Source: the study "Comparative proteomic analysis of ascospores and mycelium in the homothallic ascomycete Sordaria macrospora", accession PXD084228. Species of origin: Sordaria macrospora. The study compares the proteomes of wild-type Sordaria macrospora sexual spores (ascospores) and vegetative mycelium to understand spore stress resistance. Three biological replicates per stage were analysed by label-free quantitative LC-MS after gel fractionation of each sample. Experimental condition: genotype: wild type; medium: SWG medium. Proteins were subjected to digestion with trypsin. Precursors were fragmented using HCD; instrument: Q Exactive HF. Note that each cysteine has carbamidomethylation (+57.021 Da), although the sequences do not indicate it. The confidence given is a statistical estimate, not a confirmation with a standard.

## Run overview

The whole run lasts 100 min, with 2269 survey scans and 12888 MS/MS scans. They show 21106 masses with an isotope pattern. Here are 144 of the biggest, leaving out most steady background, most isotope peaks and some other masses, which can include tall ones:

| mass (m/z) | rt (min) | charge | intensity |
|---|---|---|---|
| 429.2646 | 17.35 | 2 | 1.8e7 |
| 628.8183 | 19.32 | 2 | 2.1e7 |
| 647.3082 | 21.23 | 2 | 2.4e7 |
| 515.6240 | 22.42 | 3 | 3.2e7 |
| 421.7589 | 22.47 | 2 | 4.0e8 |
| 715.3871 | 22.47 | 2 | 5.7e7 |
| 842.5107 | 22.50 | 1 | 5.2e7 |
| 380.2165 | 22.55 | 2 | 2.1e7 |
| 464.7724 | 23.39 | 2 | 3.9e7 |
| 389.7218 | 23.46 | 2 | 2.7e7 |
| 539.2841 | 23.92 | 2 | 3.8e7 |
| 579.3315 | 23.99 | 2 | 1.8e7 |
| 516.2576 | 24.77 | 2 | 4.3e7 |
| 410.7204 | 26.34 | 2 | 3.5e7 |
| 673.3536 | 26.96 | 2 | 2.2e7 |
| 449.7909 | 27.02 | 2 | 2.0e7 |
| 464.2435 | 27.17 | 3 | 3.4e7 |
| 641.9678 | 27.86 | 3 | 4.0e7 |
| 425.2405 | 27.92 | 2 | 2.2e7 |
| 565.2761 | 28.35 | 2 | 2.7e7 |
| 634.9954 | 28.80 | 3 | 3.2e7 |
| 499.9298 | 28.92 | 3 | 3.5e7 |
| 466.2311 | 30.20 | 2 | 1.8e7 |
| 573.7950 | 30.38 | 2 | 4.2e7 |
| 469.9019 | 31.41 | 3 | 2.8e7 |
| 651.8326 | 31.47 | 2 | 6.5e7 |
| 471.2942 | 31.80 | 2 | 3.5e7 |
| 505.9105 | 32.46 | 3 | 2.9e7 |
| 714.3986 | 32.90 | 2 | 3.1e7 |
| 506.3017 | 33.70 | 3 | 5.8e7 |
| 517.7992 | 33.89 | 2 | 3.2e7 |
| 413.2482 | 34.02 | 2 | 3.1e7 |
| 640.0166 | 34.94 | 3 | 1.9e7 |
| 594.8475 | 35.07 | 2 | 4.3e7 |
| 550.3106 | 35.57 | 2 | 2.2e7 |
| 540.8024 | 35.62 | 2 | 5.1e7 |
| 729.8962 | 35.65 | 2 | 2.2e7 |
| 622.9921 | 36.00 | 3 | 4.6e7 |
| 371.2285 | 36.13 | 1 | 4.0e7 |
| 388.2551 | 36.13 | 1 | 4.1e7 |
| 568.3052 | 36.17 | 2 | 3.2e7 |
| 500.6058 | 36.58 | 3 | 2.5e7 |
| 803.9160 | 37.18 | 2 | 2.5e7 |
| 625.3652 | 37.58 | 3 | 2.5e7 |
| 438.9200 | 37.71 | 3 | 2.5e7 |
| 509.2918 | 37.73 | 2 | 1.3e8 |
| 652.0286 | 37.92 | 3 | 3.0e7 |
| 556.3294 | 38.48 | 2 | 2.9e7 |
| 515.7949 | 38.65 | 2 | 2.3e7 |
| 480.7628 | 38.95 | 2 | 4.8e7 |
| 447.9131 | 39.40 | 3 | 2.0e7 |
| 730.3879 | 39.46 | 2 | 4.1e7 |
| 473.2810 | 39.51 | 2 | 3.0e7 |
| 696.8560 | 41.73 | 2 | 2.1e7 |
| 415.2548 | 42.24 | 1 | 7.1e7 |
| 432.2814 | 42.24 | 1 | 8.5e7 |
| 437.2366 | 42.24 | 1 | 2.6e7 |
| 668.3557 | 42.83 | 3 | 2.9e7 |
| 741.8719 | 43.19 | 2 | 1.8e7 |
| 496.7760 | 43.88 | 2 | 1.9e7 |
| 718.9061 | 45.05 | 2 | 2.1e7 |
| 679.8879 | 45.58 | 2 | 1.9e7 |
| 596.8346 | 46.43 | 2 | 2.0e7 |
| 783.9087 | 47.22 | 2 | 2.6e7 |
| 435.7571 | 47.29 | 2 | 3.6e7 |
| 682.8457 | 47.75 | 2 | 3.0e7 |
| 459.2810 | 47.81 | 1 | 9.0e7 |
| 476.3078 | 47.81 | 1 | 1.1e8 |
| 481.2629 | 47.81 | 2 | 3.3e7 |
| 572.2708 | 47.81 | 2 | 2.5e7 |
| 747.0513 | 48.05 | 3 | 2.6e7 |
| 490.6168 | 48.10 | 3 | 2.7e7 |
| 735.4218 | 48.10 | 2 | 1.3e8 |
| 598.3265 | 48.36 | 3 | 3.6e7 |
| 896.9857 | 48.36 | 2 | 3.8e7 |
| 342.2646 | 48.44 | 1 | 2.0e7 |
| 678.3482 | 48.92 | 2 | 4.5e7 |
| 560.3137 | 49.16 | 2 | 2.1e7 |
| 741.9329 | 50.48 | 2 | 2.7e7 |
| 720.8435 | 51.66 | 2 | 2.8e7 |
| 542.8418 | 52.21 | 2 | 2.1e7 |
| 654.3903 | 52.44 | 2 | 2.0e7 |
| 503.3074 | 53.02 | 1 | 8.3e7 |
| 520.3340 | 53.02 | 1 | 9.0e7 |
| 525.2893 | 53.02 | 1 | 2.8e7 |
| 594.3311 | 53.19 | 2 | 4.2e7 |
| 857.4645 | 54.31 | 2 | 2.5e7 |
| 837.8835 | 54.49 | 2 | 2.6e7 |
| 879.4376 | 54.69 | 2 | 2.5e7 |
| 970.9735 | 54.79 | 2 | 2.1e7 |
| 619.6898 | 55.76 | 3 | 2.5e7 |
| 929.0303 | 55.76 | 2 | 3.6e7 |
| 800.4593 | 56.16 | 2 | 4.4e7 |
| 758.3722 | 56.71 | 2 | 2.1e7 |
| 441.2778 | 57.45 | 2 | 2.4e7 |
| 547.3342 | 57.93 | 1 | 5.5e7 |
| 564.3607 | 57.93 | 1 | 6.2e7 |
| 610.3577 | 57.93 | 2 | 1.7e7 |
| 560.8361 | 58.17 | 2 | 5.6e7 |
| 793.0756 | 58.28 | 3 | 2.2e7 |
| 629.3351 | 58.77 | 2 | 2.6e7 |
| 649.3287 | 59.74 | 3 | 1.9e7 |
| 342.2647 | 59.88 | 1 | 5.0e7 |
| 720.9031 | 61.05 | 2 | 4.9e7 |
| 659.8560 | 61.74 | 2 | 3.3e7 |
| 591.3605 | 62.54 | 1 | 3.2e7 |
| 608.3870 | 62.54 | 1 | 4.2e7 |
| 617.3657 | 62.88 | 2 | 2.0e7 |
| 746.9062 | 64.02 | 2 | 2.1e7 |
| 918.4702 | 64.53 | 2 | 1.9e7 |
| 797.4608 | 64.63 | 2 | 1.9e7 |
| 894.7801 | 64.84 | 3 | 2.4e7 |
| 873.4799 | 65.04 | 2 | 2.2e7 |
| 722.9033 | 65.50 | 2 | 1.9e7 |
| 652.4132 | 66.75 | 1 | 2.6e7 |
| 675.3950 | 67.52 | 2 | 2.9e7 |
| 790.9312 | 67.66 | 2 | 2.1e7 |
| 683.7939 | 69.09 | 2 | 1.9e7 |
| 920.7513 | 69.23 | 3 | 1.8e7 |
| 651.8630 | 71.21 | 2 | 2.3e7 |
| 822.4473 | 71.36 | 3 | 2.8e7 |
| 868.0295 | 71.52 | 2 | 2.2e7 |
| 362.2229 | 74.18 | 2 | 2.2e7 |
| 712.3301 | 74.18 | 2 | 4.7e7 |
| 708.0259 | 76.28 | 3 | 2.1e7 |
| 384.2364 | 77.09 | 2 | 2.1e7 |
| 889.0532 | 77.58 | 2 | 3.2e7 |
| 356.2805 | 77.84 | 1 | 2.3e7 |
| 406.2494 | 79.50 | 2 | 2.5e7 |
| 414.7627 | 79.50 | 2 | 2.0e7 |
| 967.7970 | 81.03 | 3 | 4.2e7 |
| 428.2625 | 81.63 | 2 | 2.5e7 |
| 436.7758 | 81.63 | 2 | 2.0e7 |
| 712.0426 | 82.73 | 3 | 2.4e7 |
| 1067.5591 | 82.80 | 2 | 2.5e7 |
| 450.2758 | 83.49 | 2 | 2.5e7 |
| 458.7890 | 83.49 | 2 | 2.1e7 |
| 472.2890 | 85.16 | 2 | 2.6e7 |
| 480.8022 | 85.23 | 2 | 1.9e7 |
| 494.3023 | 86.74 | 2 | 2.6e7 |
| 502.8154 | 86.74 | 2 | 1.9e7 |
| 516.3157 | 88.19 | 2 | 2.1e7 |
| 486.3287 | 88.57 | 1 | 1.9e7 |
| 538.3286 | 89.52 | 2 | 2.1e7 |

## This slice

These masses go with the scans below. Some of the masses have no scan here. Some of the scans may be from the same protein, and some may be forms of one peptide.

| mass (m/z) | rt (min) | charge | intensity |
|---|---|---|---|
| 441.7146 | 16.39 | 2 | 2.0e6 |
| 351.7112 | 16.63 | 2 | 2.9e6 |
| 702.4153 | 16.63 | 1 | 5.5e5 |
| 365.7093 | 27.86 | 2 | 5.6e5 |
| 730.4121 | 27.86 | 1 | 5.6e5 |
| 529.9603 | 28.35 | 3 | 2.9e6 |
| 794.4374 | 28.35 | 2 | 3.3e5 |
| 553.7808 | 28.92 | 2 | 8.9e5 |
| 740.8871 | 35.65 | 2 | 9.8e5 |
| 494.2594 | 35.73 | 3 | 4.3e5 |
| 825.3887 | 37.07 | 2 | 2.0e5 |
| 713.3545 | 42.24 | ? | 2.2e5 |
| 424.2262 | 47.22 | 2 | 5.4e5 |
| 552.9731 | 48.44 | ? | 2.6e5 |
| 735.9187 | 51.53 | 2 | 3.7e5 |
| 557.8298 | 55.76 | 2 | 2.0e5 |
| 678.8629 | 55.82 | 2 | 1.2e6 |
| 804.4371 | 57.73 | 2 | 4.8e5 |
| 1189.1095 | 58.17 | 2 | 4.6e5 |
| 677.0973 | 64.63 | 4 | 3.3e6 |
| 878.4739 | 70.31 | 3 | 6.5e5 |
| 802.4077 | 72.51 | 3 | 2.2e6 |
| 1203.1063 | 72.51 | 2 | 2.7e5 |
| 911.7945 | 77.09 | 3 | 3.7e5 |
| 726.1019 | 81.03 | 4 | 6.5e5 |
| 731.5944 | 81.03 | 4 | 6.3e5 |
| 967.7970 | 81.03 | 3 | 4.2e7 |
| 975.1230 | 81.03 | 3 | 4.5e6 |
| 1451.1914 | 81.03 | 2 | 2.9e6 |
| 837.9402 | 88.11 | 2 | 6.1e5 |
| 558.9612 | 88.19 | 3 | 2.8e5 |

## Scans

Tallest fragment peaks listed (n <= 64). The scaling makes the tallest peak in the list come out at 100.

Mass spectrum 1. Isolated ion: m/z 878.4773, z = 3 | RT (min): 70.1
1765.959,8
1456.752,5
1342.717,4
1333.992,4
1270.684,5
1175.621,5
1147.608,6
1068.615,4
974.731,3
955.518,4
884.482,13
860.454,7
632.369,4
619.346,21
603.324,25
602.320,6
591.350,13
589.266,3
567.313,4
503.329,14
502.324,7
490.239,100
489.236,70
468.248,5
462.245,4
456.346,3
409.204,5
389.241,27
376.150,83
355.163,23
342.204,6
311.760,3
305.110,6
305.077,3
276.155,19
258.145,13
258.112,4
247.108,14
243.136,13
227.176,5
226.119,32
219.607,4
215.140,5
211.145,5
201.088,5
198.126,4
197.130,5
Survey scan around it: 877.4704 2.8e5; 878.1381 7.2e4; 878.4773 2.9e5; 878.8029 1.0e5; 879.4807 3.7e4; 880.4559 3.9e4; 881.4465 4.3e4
Fragment ions: -
Putative peptide: unidentified

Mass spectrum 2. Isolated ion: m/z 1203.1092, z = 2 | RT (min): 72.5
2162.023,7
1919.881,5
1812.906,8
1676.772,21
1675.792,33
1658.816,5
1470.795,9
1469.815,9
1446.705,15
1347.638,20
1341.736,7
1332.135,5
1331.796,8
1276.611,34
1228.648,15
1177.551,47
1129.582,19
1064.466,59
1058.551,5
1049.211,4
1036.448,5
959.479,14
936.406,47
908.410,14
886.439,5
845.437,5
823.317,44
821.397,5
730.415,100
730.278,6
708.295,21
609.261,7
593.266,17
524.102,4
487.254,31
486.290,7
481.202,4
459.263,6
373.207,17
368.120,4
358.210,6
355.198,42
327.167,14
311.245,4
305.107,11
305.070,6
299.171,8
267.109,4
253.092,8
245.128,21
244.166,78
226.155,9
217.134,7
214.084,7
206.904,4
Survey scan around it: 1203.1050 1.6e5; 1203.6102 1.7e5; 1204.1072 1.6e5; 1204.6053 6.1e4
Fragment ions: 244.166: y2+ +PK; 373.207: y3+ +E; 486.290: y4+ +I; 730.415: y6+ +PF; 845.437: y7+ +D; 959.479: y8+ +N; 1058.551: y9+ +V; 1129.582: y10+ +A; 1228.648: y11+ +V; 1341.736: y12+ +I; 1469.815: y13+ +Q; 1812.906: y16+ +DDI; 214.084: b2+ +(fo)-NA; 327.167: b3+ +I; 593.266: b5+ +EH; 708.295: b6+ +D; 823.317: b7+ +D; 936.406: b8+ +I; 1064.466: b9+ +Q; 1177.551: b10+ +I; 1276.611: b11+ +V; 1347.638: b12+ +A; 1446.705: b13+ +V; 1675.792: b15+ +ND; 1919.881: b17+ +PF; 2162.023: b19+ +IE; 226.155: y2-H2O+; 355.198: y3-H2O+; 299.171: a3+; 908.410: a8+; 217.134: int. PF-CO; 245.128: int. PF; 253.092: int. HD; 267.109: int. EH; 358.210: int. PFI; 368.120: int. HDD; 481.202: int. HDDI; 487.254: int. PFIE
Putative peptide: (fo)-NAIEHDDIQIVAVNDPFIEPK
Conf.: probable
From: Glyceraldehyde-3-phosphate dehydrogenase (GPD, Q8WZN0)

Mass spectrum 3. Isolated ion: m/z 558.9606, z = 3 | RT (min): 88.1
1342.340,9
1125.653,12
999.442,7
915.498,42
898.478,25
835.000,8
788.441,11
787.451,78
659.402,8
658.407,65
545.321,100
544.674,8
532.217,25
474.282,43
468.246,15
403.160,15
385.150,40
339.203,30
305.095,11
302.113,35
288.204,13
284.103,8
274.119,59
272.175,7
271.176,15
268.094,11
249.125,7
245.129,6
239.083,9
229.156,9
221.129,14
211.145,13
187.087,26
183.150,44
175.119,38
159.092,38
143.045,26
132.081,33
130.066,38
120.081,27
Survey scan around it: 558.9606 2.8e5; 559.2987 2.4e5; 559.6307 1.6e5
Fragment ions: 175.119: y1+ +R; 288.204: y2+ +L; 474.282: y3+ +W; 545.321: y4+ +A; 658.407: y5+ +I; 787.451: y6+ +E; 915.498: y7+ +Q; 1125.653: y9+ +PL; 302.113: b2+ +DW; 403.160: b3+ +T; 271.176: y2-NH3+; 898.478: y7-NH3+; 284.103: b2-H2O+; 385.150: b3-H2O+; 532.217: b4-H2O+; 999.442: b8-H2O+; 274.119: a2+; 183.150: int. PL-CO; 211.145: int. PL; 221.129: int. TF-CO; 245.129: int. FP; 249.125: int. TF; 339.203: int. PLQ; 468.246: int. PLQE; 120.081: immonium F; 159.092: immonium W
Putative peptide: DWTFPLQEIAWLR
Conf.: secure
From: Amidohydrolase-related domain-containing protein (SMACR_03114, A0A8S9A0P8)

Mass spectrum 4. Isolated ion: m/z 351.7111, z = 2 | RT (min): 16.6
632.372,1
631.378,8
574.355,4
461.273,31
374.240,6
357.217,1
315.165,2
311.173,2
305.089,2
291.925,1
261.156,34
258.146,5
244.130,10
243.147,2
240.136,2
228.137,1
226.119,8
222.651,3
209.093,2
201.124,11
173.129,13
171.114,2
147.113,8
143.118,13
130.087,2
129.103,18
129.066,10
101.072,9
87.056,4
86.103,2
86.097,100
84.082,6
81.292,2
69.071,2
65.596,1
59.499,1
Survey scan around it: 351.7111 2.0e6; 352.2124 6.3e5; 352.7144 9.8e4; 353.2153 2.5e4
Fragment ions: 147.113: y1+ +K; 261.156: y2+ +N; 374.240: y3+ +L; 461.273: y4+ +S; 574.355: y5+ +I; 631.378: y6+ +G; 129.066: b2+ +AG; 129.103: y1-H2O+; 130.087: y1-NH3+; 243.147: y2-H2O+; 244.130: y2-NH3+; 357.217: y3-NH3+; 311.173: b4-H2O+; 101.072: a2+; 143.118: int. GI-CO; 171.114: int. GI; 173.129: int. IS-CO; 201.124: int. IS; 228.137: int. LN; 240.136: int. GIS-H2O; 258.146: int. GIS; 315.165: int. SLN; 84.082: immonium K-NH3; 86.097: immonium L/I; 87.056: immonium N
Putative peptide: AGISLNK
Conf.: secure
From: Glyceraldehyde-3-phosphate dehydrogenase (GPD, Q8WZN0)

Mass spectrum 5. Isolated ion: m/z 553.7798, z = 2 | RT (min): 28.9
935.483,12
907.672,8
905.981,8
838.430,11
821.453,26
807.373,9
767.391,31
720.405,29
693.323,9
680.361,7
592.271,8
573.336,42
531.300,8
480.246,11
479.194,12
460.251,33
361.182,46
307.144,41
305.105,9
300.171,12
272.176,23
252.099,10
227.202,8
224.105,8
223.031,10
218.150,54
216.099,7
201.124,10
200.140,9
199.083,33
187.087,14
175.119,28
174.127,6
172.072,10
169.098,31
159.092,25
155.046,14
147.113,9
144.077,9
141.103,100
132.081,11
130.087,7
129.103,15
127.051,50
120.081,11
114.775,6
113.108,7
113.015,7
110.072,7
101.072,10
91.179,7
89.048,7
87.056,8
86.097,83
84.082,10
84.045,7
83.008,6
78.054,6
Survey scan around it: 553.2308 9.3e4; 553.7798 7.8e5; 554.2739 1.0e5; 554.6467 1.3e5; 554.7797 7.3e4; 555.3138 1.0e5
Fragment ions: 147.113: y1+ +K; 218.150: y2+ +A; 480.246: y4+ +FD; 680.361: y6+ +SI; 767.391: y7+ +S; 838.430: y8+ +A; 935.483: y9+ +P; 172.072: b2+ +GN; 129.103: y1-H2O+; 130.087: y1-NH3+; 200.140: y2-H2O+; 201.124: y2-NH3+; 155.046: b2-NH3+; 252.099: b3-NH3+; 144.077: a2+; 84.082: immonium K-NH3; 86.097: immonium L/I; 87.056: immonium N; 120.081: immonium F
Putative peptide: GNPASSIFDAK
Conf.: secure
From: Glyceraldehyde-3-phosphate dehydrogenase (GPD, Q8WZN0)

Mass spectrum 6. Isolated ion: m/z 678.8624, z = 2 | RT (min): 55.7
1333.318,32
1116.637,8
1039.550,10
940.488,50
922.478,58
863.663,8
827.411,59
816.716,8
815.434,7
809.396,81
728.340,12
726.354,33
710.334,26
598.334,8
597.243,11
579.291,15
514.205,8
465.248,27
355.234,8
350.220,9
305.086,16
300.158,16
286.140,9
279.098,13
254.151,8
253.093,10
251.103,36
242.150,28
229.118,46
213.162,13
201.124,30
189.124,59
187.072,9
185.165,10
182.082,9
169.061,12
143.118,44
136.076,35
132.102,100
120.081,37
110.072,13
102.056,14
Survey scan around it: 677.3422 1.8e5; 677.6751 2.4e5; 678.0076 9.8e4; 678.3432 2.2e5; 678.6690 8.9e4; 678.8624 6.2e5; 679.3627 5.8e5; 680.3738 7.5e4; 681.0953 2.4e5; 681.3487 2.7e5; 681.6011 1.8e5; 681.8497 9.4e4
Fragment ions: 132.102: y1+ +L; 189.124: y2+ +G; 213.162: b2+ +VI; 350.220: b3+ +H; 465.248: b4+ +D; 579.291: b5+ +N; 726.354: b6+ +F; 827.411: b7+ +T; 940.488: b8+ +I; 1039.550: b9+ +V; 300.158: y3-H2O+; 809.396: b7-H2O+; 922.478: b8-H2O+; 185.165: a2+; 169.061: int. EG-H2O; 187.072: int. EG; 201.124: int. VE-CO; 229.118: int. VE; 253.093: int. HD; 286.140: int. VEG; 514.205: int. HDNF; 102.056: immonium E; 110.072: immonium H; 120.081: immonium F
Putative peptide: VIHDNFTIVEGL
Conf.: secure
From: Glyceraldehyde-3-phosphate dehydrogenase (GPD, Q8WZN0)

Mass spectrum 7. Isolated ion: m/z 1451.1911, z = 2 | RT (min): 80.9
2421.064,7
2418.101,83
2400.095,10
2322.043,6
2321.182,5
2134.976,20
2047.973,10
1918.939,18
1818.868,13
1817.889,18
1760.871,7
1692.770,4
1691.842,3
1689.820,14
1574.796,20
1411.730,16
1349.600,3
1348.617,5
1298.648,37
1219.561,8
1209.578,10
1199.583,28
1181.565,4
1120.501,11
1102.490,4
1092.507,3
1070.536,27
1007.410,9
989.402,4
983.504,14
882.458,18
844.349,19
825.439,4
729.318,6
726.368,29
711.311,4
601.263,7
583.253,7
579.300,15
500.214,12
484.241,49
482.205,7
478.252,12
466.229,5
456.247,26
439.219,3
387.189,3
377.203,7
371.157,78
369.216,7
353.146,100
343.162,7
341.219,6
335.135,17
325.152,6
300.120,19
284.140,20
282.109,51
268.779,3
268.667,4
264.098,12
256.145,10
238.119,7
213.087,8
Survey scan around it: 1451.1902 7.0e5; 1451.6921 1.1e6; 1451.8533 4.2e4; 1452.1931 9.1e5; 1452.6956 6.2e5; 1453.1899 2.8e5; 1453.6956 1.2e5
Fragment ions: 377.203: y3+ +TEK; 478.252: y4+ +T; 579.300: y5+ +T; 726.368: y6+ +F; 825.439: y7+ +V; 882.458: y8+ +G; 983.504: y9+ +T; 1070.536: y10+ +S; 1199.583: y11+ +E; 1298.648: y12+ +V; 1411.730: y13+ +I; 1574.796: y14+ +Y; 1689.820: y15+ +D; 1760.871: y16+ +A; 1817.889: y17+ +G; 1918.939: y18+ +T; 2047.973: y19+ +E; 1209.578: y22++ +PWS; 213.087: b2+ +DP; 300.120: b3+ +S; 371.157: b4+ +A; 484.241: b5+ +I; 1181.565: y11-H2O+; 282.109: b3-H2O+; 353.146: b4-H2O+; 466.229: b5-H2O+; 343.162: a4+; 456.247: a5+; 256.145: int. PW-CO; 284.140: int. PW; 369.216: int. PSAI; 500.214: int. PWSE; 601.263: int. PWSET
Putative peptide: DPSAIPWSETGADYIVESTGVFTTTEK
Conf.: secure
From: Glyceraldehyde-3-phosphate dehydrogenase (GPD, Q8WZN0)

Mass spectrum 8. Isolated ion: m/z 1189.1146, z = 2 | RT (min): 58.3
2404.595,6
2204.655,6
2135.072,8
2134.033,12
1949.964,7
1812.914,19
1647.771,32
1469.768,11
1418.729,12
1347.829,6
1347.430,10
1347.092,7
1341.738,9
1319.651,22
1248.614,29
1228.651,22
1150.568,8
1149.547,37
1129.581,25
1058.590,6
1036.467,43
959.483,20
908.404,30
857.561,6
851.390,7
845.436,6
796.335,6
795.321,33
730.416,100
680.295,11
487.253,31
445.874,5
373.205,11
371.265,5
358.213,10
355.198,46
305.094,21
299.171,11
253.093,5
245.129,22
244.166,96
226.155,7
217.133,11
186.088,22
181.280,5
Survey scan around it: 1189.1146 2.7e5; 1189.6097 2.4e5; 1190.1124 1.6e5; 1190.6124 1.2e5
Compared with scan 2, the neutral mass is about 27.99 Da lighter. The peaks in common include that scan's y3+, y6+, y7+, y8+, y10+, y11+, y12+ and y16+. Shifted by that mass: that scan's b3+ to 299.171, b6+ to 680.295, b7+ to 795.321, b8+ to 908.404, b9+ to 1036.467.
Fragment ions: 244.166: y2+ +PK; 373.205: y3+ +E; 730.416: y6+ +PFI; 845.436: y7+ +D; 959.483: y8+ +N; 1129.581: y10+ +AV; 1228.651: y11+ +V; 1341.738: y12+ +I; 1469.768: y13+ +Q; 1812.914: y16+ +DDI; 1949.964: y17+ +H; 186.088: b2+ +NA; 299.171: b3+ +I; 680.295: b6+ +EHD; 795.321: b7+ +D; 908.404: b8+ +I; 1036.467: b9+ +Q; 1149.547: b10+ +I; 1248.614: b11+ +V; 1319.651: b12+ +A; 1418.729: b13+ +V; 1647.771: b15+ +ND; 2134.033: b19+; 226.155: y2-H2O+; 355.198: y3-H2O+; 217.133: int. PF-CO; 245.129: int. PF; 253.093: int. HD; 358.213: int. PFI; 487.253: int. PFIE
Putative peptide: NAIEHDDIQIVAVNDPFIEPK
Conf.: secure
From: Glyceraldehyde-3-phosphate dehydrogenase (GPD, Q8WZN0)

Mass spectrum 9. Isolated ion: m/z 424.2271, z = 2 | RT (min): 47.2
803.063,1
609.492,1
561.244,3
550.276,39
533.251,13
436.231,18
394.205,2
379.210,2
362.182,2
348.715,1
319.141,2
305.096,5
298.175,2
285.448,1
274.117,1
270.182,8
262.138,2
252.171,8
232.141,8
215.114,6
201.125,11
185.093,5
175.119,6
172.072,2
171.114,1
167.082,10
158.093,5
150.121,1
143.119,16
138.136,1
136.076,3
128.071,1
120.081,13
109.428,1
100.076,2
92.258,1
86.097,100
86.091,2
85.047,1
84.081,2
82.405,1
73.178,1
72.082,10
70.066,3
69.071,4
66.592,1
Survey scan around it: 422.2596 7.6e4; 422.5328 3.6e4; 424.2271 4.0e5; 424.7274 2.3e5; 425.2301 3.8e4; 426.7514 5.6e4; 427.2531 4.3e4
Fragment ions: 175.119: y1+ +R; 232.141: y2+ +G; 379.210: y3+ +F; 436.231: y4+ +G; 550.276: y5+ +N; 128.071: b1+ +(fo)-V; 185.093: b2+ +G; 298.175: b3+ +I; 158.093: y1-NH3+; 215.114: y2-NH3+; 362.182: y3-NH3+; 533.251: y5-NH3+; 167.082: b2-H2O+; 394.205: b4-H2O+; 100.076: a1+; 270.182: a3+; 143.119: int. GI-CO; 171.114: int. GI; 172.072: int. NG; 319.141: int. NGF; 72.082: immonium V; 86.097: immonium L/I; 120.081: immonium F
Putative peptide: (fo)-VGINGFGR
Conf.: probable
From: Glyceraldehyde-3-phosphate dehydrogenase (GPD, Q8WZN0)

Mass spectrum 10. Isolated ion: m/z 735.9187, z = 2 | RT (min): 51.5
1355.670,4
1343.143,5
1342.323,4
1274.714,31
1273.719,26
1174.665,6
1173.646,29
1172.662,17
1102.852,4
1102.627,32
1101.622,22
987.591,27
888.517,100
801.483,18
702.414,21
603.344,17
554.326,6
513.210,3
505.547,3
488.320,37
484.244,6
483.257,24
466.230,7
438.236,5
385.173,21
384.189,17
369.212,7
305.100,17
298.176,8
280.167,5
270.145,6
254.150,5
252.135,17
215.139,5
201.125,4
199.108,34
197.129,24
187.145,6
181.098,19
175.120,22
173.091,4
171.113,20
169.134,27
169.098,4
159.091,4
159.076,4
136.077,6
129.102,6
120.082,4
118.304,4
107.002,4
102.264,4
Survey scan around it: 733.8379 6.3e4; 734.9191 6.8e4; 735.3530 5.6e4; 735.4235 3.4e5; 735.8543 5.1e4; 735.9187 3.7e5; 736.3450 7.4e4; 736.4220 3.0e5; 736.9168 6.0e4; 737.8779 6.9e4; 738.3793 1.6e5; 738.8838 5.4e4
Fragment ions: 175.120: y1+ +R; 488.320: y4+ +LTV; 603.344: y5+ +D; 702.414: y6+ +V; 801.483: y7+ +V; 888.517: y8+ +S; 987.591: y9+ +V; 1101.622: y10+ +N; 1172.662: y11+ +A; 1273.719: y12+ +T; 197.129: b2+ +VP; 298.176: b3+ +T; 369.212: b4+ +A; 483.257: b5+ +N; 280.167: b3-H2O+; 466.230: b5-NH3+; 169.134: a2+; 171.113: int. PT-CO; 173.091: int. TA; 181.098: int. PT-H2O; 187.145: int. LT-CO; 199.108: int. PT; 201.125: int. TV; 215.139: int. LT; 252.135: int. PTA-H2O; 270.145: int. PTA; 384.189: int. PTAN; 1102.627: y10+ isotope; 1274.714: y12+ isotope
Putative peptide: VPTANVSVVDLTVR isolated at M+1
Conf.: probable
From: Glyceraldehyde-3-phosphate dehydrogenase (GPD, Q8WZN0)

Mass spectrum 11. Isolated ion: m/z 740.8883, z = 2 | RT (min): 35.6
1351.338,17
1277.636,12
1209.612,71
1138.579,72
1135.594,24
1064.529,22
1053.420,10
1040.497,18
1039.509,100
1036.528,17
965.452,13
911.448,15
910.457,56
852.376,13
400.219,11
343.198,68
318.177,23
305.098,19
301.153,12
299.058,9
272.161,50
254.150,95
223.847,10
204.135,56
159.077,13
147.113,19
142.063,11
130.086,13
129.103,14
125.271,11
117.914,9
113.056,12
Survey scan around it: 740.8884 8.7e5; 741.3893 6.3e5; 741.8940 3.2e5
Fragment ions: 147.113: y1+ +K; 204.135: y2+ +G; 318.177: y3+ +N; 910.457: y9+; 1039.509: y10+ +E; 1138.579: y11+ +V; 1209.612: y12+ +A; 159.077: b2+ +GT; 272.161: b3+ +I; 343.198: b4+ +A; 852.376: b9+; 965.452: b10+ +L; 1064.529: b11+ +V; 1277.636: b13+ +VN; 129.103: y1-H2O+; 130.086: y1-NH3+; 301.153: y3-NH3+; 400.219: y4-NH3+; 254.150: b3-H2O+; 1036.528: a11+
Putative peptide: GTIAVEGSDLVVNGK with a sodium ion in place of a proton (+21.982 Da); the site is not settled
Conf.: probable
From: Glyceraldehyde-3-phosphate dehydrogenase (GPD, Q8WZN0)

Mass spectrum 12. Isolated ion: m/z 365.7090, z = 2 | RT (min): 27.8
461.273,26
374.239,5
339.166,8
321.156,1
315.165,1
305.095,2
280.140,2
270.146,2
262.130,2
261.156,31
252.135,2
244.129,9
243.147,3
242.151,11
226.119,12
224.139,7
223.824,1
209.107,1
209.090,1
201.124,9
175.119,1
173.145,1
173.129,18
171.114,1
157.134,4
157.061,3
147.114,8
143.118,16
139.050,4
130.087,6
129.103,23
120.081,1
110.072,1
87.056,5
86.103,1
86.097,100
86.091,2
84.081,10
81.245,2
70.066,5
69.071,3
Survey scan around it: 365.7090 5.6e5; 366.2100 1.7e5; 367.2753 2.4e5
Compared with scan 4, the neutral mass is about 28.00 Da heavier. The peaks in common include scan 4's y1+, y2+, y3+ and y4+. Shifted by that mass: that scan's b2+ to 157.061.
Fragment ions: 147.114: y1+ +K; 261.156: y2+ +N; 374.239: y3+ +L; 461.273: y4+ +S; 157.061: b2+ +(fo)-AG; 270.146: b3+ +I; 129.103: y1-H2O+; 130.087: y1-NH3+; 243.147: y2-H2O+; 244.129: y2-NH3+; 139.050: b2-H2O+; 252.135: b3-H2O+; 339.166: b4-H2O+; 242.151: a3+; 143.118: int. GI-CO; 171.114: int. GI; 173.129: int. IS-CO; 201.124: int. IS; 315.165: int. SLN; 84.081: immonium K-NH3; 86.097: immonium L/I; 87.056: immonium N
Putative peptide: (fo)-AGISLNK
Conf.: probable
From: Glyceraldehyde-3-phosphate dehydrogenase (GPD, Q8WZN0)

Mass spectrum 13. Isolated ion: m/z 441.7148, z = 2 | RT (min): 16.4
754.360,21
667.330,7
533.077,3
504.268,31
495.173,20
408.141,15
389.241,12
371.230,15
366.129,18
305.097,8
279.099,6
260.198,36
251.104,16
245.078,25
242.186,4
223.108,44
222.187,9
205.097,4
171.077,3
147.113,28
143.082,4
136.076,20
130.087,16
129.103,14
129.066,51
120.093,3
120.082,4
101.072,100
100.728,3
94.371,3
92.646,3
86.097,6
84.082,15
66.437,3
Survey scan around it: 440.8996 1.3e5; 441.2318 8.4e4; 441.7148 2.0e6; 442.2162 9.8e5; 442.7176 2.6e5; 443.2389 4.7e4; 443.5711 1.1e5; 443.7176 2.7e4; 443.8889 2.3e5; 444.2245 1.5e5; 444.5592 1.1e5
Fragment ions: 147.113: y1+ +K; 260.198: y2+ +I; 389.241: y3+ +E; 504.268: y4+ +D; 667.330: y5+ +Y; 754.360: y6+ +S; 129.066: b2+ +GA; 129.103: y1-H2O+; 130.087: y1-NH3+; 242.186: y2-H2O+; 371.230: y3-H2O+; 101.072: a2+; 223.108: int. SY-CO; 245.078: int. DE; 251.104: int. SY; 279.099: int. YD; 366.129: int. SYD; 408.141: int. YDE; 495.173: int. SYDE; 84.082: immonium K-NH3; 86.097: immonium L/I; 136.076: immonium Y
Putative peptide: GASYDEIK
Conf.: secure
From: Glyceraldehyde-3-phosphate dehydrogenase (GPD, Q8WZN0)

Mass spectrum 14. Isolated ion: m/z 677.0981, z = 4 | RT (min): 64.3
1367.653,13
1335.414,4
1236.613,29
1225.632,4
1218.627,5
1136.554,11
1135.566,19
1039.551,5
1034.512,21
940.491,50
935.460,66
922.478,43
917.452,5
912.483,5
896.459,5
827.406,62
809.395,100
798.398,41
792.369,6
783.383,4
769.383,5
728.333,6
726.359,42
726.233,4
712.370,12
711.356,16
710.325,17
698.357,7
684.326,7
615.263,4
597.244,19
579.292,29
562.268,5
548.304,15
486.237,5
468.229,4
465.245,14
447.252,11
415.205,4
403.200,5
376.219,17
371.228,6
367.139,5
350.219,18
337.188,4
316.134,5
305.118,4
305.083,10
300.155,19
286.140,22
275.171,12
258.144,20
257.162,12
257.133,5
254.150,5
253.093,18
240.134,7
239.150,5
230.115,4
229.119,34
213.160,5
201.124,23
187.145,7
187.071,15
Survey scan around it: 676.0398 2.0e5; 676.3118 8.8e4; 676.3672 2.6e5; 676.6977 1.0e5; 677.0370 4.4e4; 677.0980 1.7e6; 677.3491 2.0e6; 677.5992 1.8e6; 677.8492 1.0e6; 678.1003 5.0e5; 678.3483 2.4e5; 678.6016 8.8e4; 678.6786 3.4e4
Against scan 6, the neutral mass is about 1348.65 Da heavier. Shared peaks include that scan's b2+, b3+, b4+, b5+, b6+, b7+, b8+ and b9+.
Fragment ions: 275.171: y2+ +QK; 376.219: y3+ +T; 447.252: y4+ +A; 548.304: y5+ +T; 711.356: y6+ +Y; 798.398: y7+ +S; 935.460: y8+ +H; 468.229: y8++; 1034.512: y9+ +V; 1135.566: y10+ +T; 1236.613: y11+ +T; 1367.653: y12+ +M; 684.326: y12++; 769.383: y14++ +GL; 213.160: b2+ +VI; 350.219: b3+ +H; 465.245: b4+ +D; 579.292: b5+ +N; 726.359: b6+ +F; 827.406: b7+ +T; 940.491: b8+ +I; 1039.551: b9+ +V; 1225.632: b11+ +EG; 257.162: y2-H2O+; 258.144: y2-NH3+; 917.452: y8-H2O+; 1218.627: y11-H2O+; 562.268: b5-NH3+; 809.395: b7-H2O+; 922.478: b8-H2O+; 698.357: a6+; 187.071: int. EG; 201.124: int. TV; 229.119: int. VE; 230.115: int. TQ; 253.093: int. HD; 286.140: int. VEG; 300.155: int. EGL; 403.200: int. GLMT
Putative peptide: VIHDNFTIVEGLMTTVHSYTATQK
Conf.: secure
From: Glyceraldehyde-3-phosphate dehydrogenase (GPD, Q8WZN0)

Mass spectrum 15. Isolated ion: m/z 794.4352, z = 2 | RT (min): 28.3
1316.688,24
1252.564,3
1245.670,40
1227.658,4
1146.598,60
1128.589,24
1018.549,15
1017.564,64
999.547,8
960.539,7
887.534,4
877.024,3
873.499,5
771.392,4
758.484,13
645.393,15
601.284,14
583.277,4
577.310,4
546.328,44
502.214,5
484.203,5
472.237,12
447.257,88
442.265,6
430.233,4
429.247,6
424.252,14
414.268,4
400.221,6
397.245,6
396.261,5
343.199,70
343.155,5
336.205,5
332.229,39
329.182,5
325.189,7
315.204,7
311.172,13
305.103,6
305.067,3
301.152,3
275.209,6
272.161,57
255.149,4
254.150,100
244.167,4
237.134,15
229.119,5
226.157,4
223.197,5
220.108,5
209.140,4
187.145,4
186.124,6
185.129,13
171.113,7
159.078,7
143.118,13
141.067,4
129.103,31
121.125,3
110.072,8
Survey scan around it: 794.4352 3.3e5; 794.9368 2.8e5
Against scan 11, this peptide measures about 107.09 Da heavier. Shared peaks include scan 11's b2+, b3+ and b4+. Moved by the same mass: that scan's y9+ to 1017.564 (y10+ here), y10+ to 1146.598 (y11+ here), y11+ to 1245.670 (y12+ here), y12+ to 1316.688 (y13+ here).
Fragment ions: 275.209: y2+ +KK; 332.229: y3+ +G; 447.257: y4+ +N(deam); 546.328: y5+ +V; 645.393: y6+ +V; 758.484: y7+ +L; 873.499: y8+ +D; 960.539: y9+ +S; 1017.564: y10+ +G; 1146.598: y11+ +E; 1245.670: y12+ +V; 1316.688: y13+ +A; 159.078: b2+ +GT; 272.161: b3+ +I; 343.199: b4+ +A; 442.265: b5+ +V; 129.103: y1-H2O+; 315.204: y3-NH3+; 429.247: y4-H2O+; 430.233: y4-NH3+; 999.547: y10-H2O+; 1128.589: y11-H2O+; 1227.658: y12-H2O+; 141.067: b2-H2O+; 254.150: b3-H2O+; 325.189: b4-H2O+; 424.252: b5-H2O+; 244.167: a3+; 143.118: int. AV-CO; 171.113: int. AV; 185.129: int. IA; 186.124: int. GK; 229.119: int. VE; 301.152: int. N(deam)GK; 400.221: int. VN(deam)GK
Putative peptide: GTIAVEGSDLVVN(deam)GKK
Conf.: secure
From: Glyceraldehyde-3-phosphate dehydrogenase (GPD, Q8WZN0)

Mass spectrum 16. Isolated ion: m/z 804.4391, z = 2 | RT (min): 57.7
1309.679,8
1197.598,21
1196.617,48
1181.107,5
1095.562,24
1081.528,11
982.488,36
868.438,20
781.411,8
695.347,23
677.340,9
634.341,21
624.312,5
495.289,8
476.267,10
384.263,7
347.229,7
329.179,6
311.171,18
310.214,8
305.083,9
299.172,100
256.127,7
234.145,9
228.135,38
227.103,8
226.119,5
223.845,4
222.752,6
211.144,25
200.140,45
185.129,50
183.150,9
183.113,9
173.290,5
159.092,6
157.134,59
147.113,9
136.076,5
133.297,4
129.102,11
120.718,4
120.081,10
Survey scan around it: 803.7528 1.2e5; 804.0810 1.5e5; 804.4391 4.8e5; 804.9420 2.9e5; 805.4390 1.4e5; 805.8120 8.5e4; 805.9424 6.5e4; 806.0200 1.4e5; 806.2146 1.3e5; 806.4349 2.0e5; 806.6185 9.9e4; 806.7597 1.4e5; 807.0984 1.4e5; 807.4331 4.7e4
Fragment ions: 147.113: y1+ +K; 234.145: y2+ +S; 347.229: y3+ +L; 476.267: y4+ +E; 634.341: y6+ +GT; 781.411: y7+ +F; 868.438: y8+ +S; 982.488: y9+ +N; 1095.562: y10+ +L; 1196.617: y11+ +T; 185.129: b2+ +AI; 299.172: b3+ +N; 129.102: y1-H2O+; 495.289: b5-H2O+; 157.134: a2+; 200.140: int. IN-CO; 228.135: int. IN; 311.171: int. NIT-H2O; 329.179: int. NIT; 120.081: immonium F
Putative peptide: AINITLNSFGTELSK
Conf.: secure
From: V-type proton ATPase subunit (SMACR_08273, A0A8S8ZSC8)

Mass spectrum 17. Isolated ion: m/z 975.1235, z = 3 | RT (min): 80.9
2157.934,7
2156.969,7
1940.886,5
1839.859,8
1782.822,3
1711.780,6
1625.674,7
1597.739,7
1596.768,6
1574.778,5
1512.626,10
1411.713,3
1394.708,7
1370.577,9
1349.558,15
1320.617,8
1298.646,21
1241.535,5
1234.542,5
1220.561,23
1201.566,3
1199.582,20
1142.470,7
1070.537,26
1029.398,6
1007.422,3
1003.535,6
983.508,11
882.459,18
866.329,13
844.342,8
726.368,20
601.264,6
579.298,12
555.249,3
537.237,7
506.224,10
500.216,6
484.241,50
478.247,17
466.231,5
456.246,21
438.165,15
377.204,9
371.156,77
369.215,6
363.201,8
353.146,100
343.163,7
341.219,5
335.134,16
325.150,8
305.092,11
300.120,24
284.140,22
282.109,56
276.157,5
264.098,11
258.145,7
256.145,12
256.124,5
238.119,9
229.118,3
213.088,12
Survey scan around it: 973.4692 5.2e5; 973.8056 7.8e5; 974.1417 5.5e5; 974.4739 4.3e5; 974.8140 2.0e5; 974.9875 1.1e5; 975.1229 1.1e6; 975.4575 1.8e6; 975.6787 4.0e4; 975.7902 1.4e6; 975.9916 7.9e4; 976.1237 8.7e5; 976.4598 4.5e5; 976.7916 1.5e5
Compared with scan 7, the neutral mass is about 21.98 Da heavier. Recurring here: that scan's y6+, y8+, y9+, y10+, y11+, y12+, y13+ and y14+. Shifted by that mass, divided by the ion's charge: that scan's y15+ to 1711.780, y16+ to 1782.822, y17+ to 1839.859, y22++ to 1220.561.
Fragment ions: 276.157: y2+ +EK; 377.204: y3+ +T; 478.247: y4+ +T; 579.298: y5+ +T; 726.368: y6+ +F; 882.459: y8+ +GV; 983.508: y9+ +T; 1070.537: y10+ +S; 1199.582: y11+ +E; 1298.646: y12+ +V; 1411.713: y13+ +I; 1574.778: y14+ +Y; 1711.780: y15+ +D(na); 1782.822: y16+ +A; 1839.859: y17+ +G; 2156.969: y20+ +SET; 1220.561: y22++ +PW; 213.088: b2+ +DP; 300.120: b3+ +S; 371.156: b4+ +A; 484.241: b5+ +I; 1349.558: b13+; 1512.626: b14+ +Y; 1940.886: b18+; 258.145: y2-H2O+; 1394.708: y13-NH3+; 282.109: b3-H2O+; 353.146: b4-H2O+; 466.231: b5-H2O+; 343.163: a4+; 456.246: a5+; 229.118: int. VE; 256.145: int. PW-CO; 284.140: int. PW; 369.215: int. PSAI; 500.216: int. PWSE; 601.264: int. PWSET
Putative peptide: DPSAIPWSETGADYIVESTGVFTTTEK and a sodium ion in place of a proton (+21.982 Da), position not fixed by the fragments
Conf.: probable
From: Glyceraldehyde-3-phosphate dehydrogenase (GPD, Q8WZN0)

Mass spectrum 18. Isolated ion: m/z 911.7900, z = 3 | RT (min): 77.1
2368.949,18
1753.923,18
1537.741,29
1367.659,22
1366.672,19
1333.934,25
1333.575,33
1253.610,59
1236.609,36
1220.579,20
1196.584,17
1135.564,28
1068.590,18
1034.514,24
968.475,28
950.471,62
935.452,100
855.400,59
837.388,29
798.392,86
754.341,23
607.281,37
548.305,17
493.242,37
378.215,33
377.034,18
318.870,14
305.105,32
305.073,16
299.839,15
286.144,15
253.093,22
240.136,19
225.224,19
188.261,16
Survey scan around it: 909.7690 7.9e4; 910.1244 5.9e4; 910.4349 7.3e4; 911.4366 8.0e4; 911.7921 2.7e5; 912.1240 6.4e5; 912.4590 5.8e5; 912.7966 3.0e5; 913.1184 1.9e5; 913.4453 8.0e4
Relative to scan 14, the neutral mass is about 27.98 Da heavier. Shared peaks include that scan's y5+, y7+, y8+, y9+, y10+, y11+ and y12+. Moved by the same mass: that scan's b4+ to 493.242, b5+ to 607.281, b6+ to 754.341, b7+ to 855.400, b8+ to 968.475.
Fragment ions: 548.305: y5+; 798.392: y7+ +SY; 935.452: y8+ +H; 1034.514: y9+ +V; 1135.564: y10+ +T; 1236.609: y11+ +T; 1367.659: y12+ +M; 1537.741: y14+ +GL; 378.215: b3+ +(fo)-VIH; 493.242: b4+ +D; 607.281: b5+ +N; 754.341: b6+ +F; 855.400: b7+ +T; 968.475: b8+ +I; 1196.584: b10+ +VE; 1253.610: b11+ +G; 1366.672: b12+ +L; 837.388: b7-H2O+; 950.471: b8-H2O+; 253.093: int. HD
Putative peptide: (fo)-VIHDNFTIVEGLMTTVHSYTATQK
Conf.: probable
From: Glyceraldehyde-3-phosphate dehydrogenase (GPD, Q8WZN0)

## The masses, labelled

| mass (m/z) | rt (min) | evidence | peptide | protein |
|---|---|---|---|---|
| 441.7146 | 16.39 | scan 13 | GASYDEIK | GPD |
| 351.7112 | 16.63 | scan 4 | AGISLNK | GPD |
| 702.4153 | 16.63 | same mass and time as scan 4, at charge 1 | AGISLNK | GPD |
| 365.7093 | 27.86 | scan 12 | (fo)-AGISLNK | GPD |
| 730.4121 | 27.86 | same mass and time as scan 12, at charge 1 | (fo)-AGISLNK | GPD |
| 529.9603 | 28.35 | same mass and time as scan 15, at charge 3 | GTIAVEGSDLVVN(deam)GKK | GPD |
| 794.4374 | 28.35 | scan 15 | GTIAVEGSDLVVN(deam)GKK | GPD |
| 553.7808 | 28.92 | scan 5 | GNPASSIFDAK | GPD |
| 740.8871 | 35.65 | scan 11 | GTIAVEGSDLVVNGK and a sodium ion in place of a proton (+21.982 Da), position not fixed by the fragments | GPD |
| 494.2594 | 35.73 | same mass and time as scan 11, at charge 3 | GTIAVEGSDLVVNGK with a sodium ion in place of a proton (+21.982 Da) (unlocalised) | GPD |
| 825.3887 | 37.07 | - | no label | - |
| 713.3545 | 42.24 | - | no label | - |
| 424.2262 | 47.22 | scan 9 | (fo)-VGINGFGR | GPD |
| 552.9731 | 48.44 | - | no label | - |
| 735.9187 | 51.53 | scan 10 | VPTANVSVVDLTVR isolated at M+1 | GPD |
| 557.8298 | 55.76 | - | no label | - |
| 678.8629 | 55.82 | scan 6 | VIHDNFTIVEGL | GPD |
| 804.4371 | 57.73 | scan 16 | AINITLNSFGTELSK | V-type proton ATPase subunit (A0A8S8ZSC8) |
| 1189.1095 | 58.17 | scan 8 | NAIEHDDIQIVAVNDPFIEPK | GPD |
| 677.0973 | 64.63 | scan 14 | VIHDNFTIVEGLMTTVHSYTATQK | GPD |
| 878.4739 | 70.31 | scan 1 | no label | - |
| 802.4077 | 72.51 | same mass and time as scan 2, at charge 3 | (fo)-NAIEHDDIQIVAVNDPFIEPK | GPD |
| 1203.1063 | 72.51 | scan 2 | (fo)-NAIEHDDIQIVAVNDPFIEPK | GPD |
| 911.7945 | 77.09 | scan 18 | (fo)-VIHDNFTIVEGLMTTVHSYTATQK | GPD |
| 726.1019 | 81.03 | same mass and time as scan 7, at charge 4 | DPSAIPWSETGADYIVESTGVFTTTEK | GPD |
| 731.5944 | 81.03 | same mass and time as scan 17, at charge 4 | DPSAIPWSETGADYIVESTGVFTTTEK with a sodium ion in place of a proton (+21.982 Da); the site is not settled | GPD |
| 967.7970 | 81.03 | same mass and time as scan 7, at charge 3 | DPSAIPWSETGADYIVESTGVFTTTEK | GPD |
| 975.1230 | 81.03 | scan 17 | DPSAIPWSETGADYIVESTGVFTTTEK and a sodium ion in place of a proton (+21.982 Da), position not fixed by the fragments | GPD |
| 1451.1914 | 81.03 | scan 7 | DPSAIPWSETGADYIVESTGVFTTTEK | GPD |
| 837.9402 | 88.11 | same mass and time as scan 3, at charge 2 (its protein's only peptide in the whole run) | DWTFPLQEIAWLR | Amidohydrolase-related domain-containing protein (A0A8S9A0P8) (rests on one peptide) |
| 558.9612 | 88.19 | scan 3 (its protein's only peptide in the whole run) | DWTFPLQEIAWLR | Amidohydrolase-related domain-containing protein (A0A8S9A0P8) (rests on one peptide) |

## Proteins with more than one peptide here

- Scans 2, 4, 5, 6, 7, 8, 9, 10, 11, 12, 13, 14, 15, 17 and 18: 11 peptides of Glyceraldehyde-3-phosphate dehydrogenase (GPD, Q8WZN0). These scans cover residues 5-12, 20-40, 57-72, 80-106, 162-185, 234-247, 251-258 and 287-304 of its 338 residues.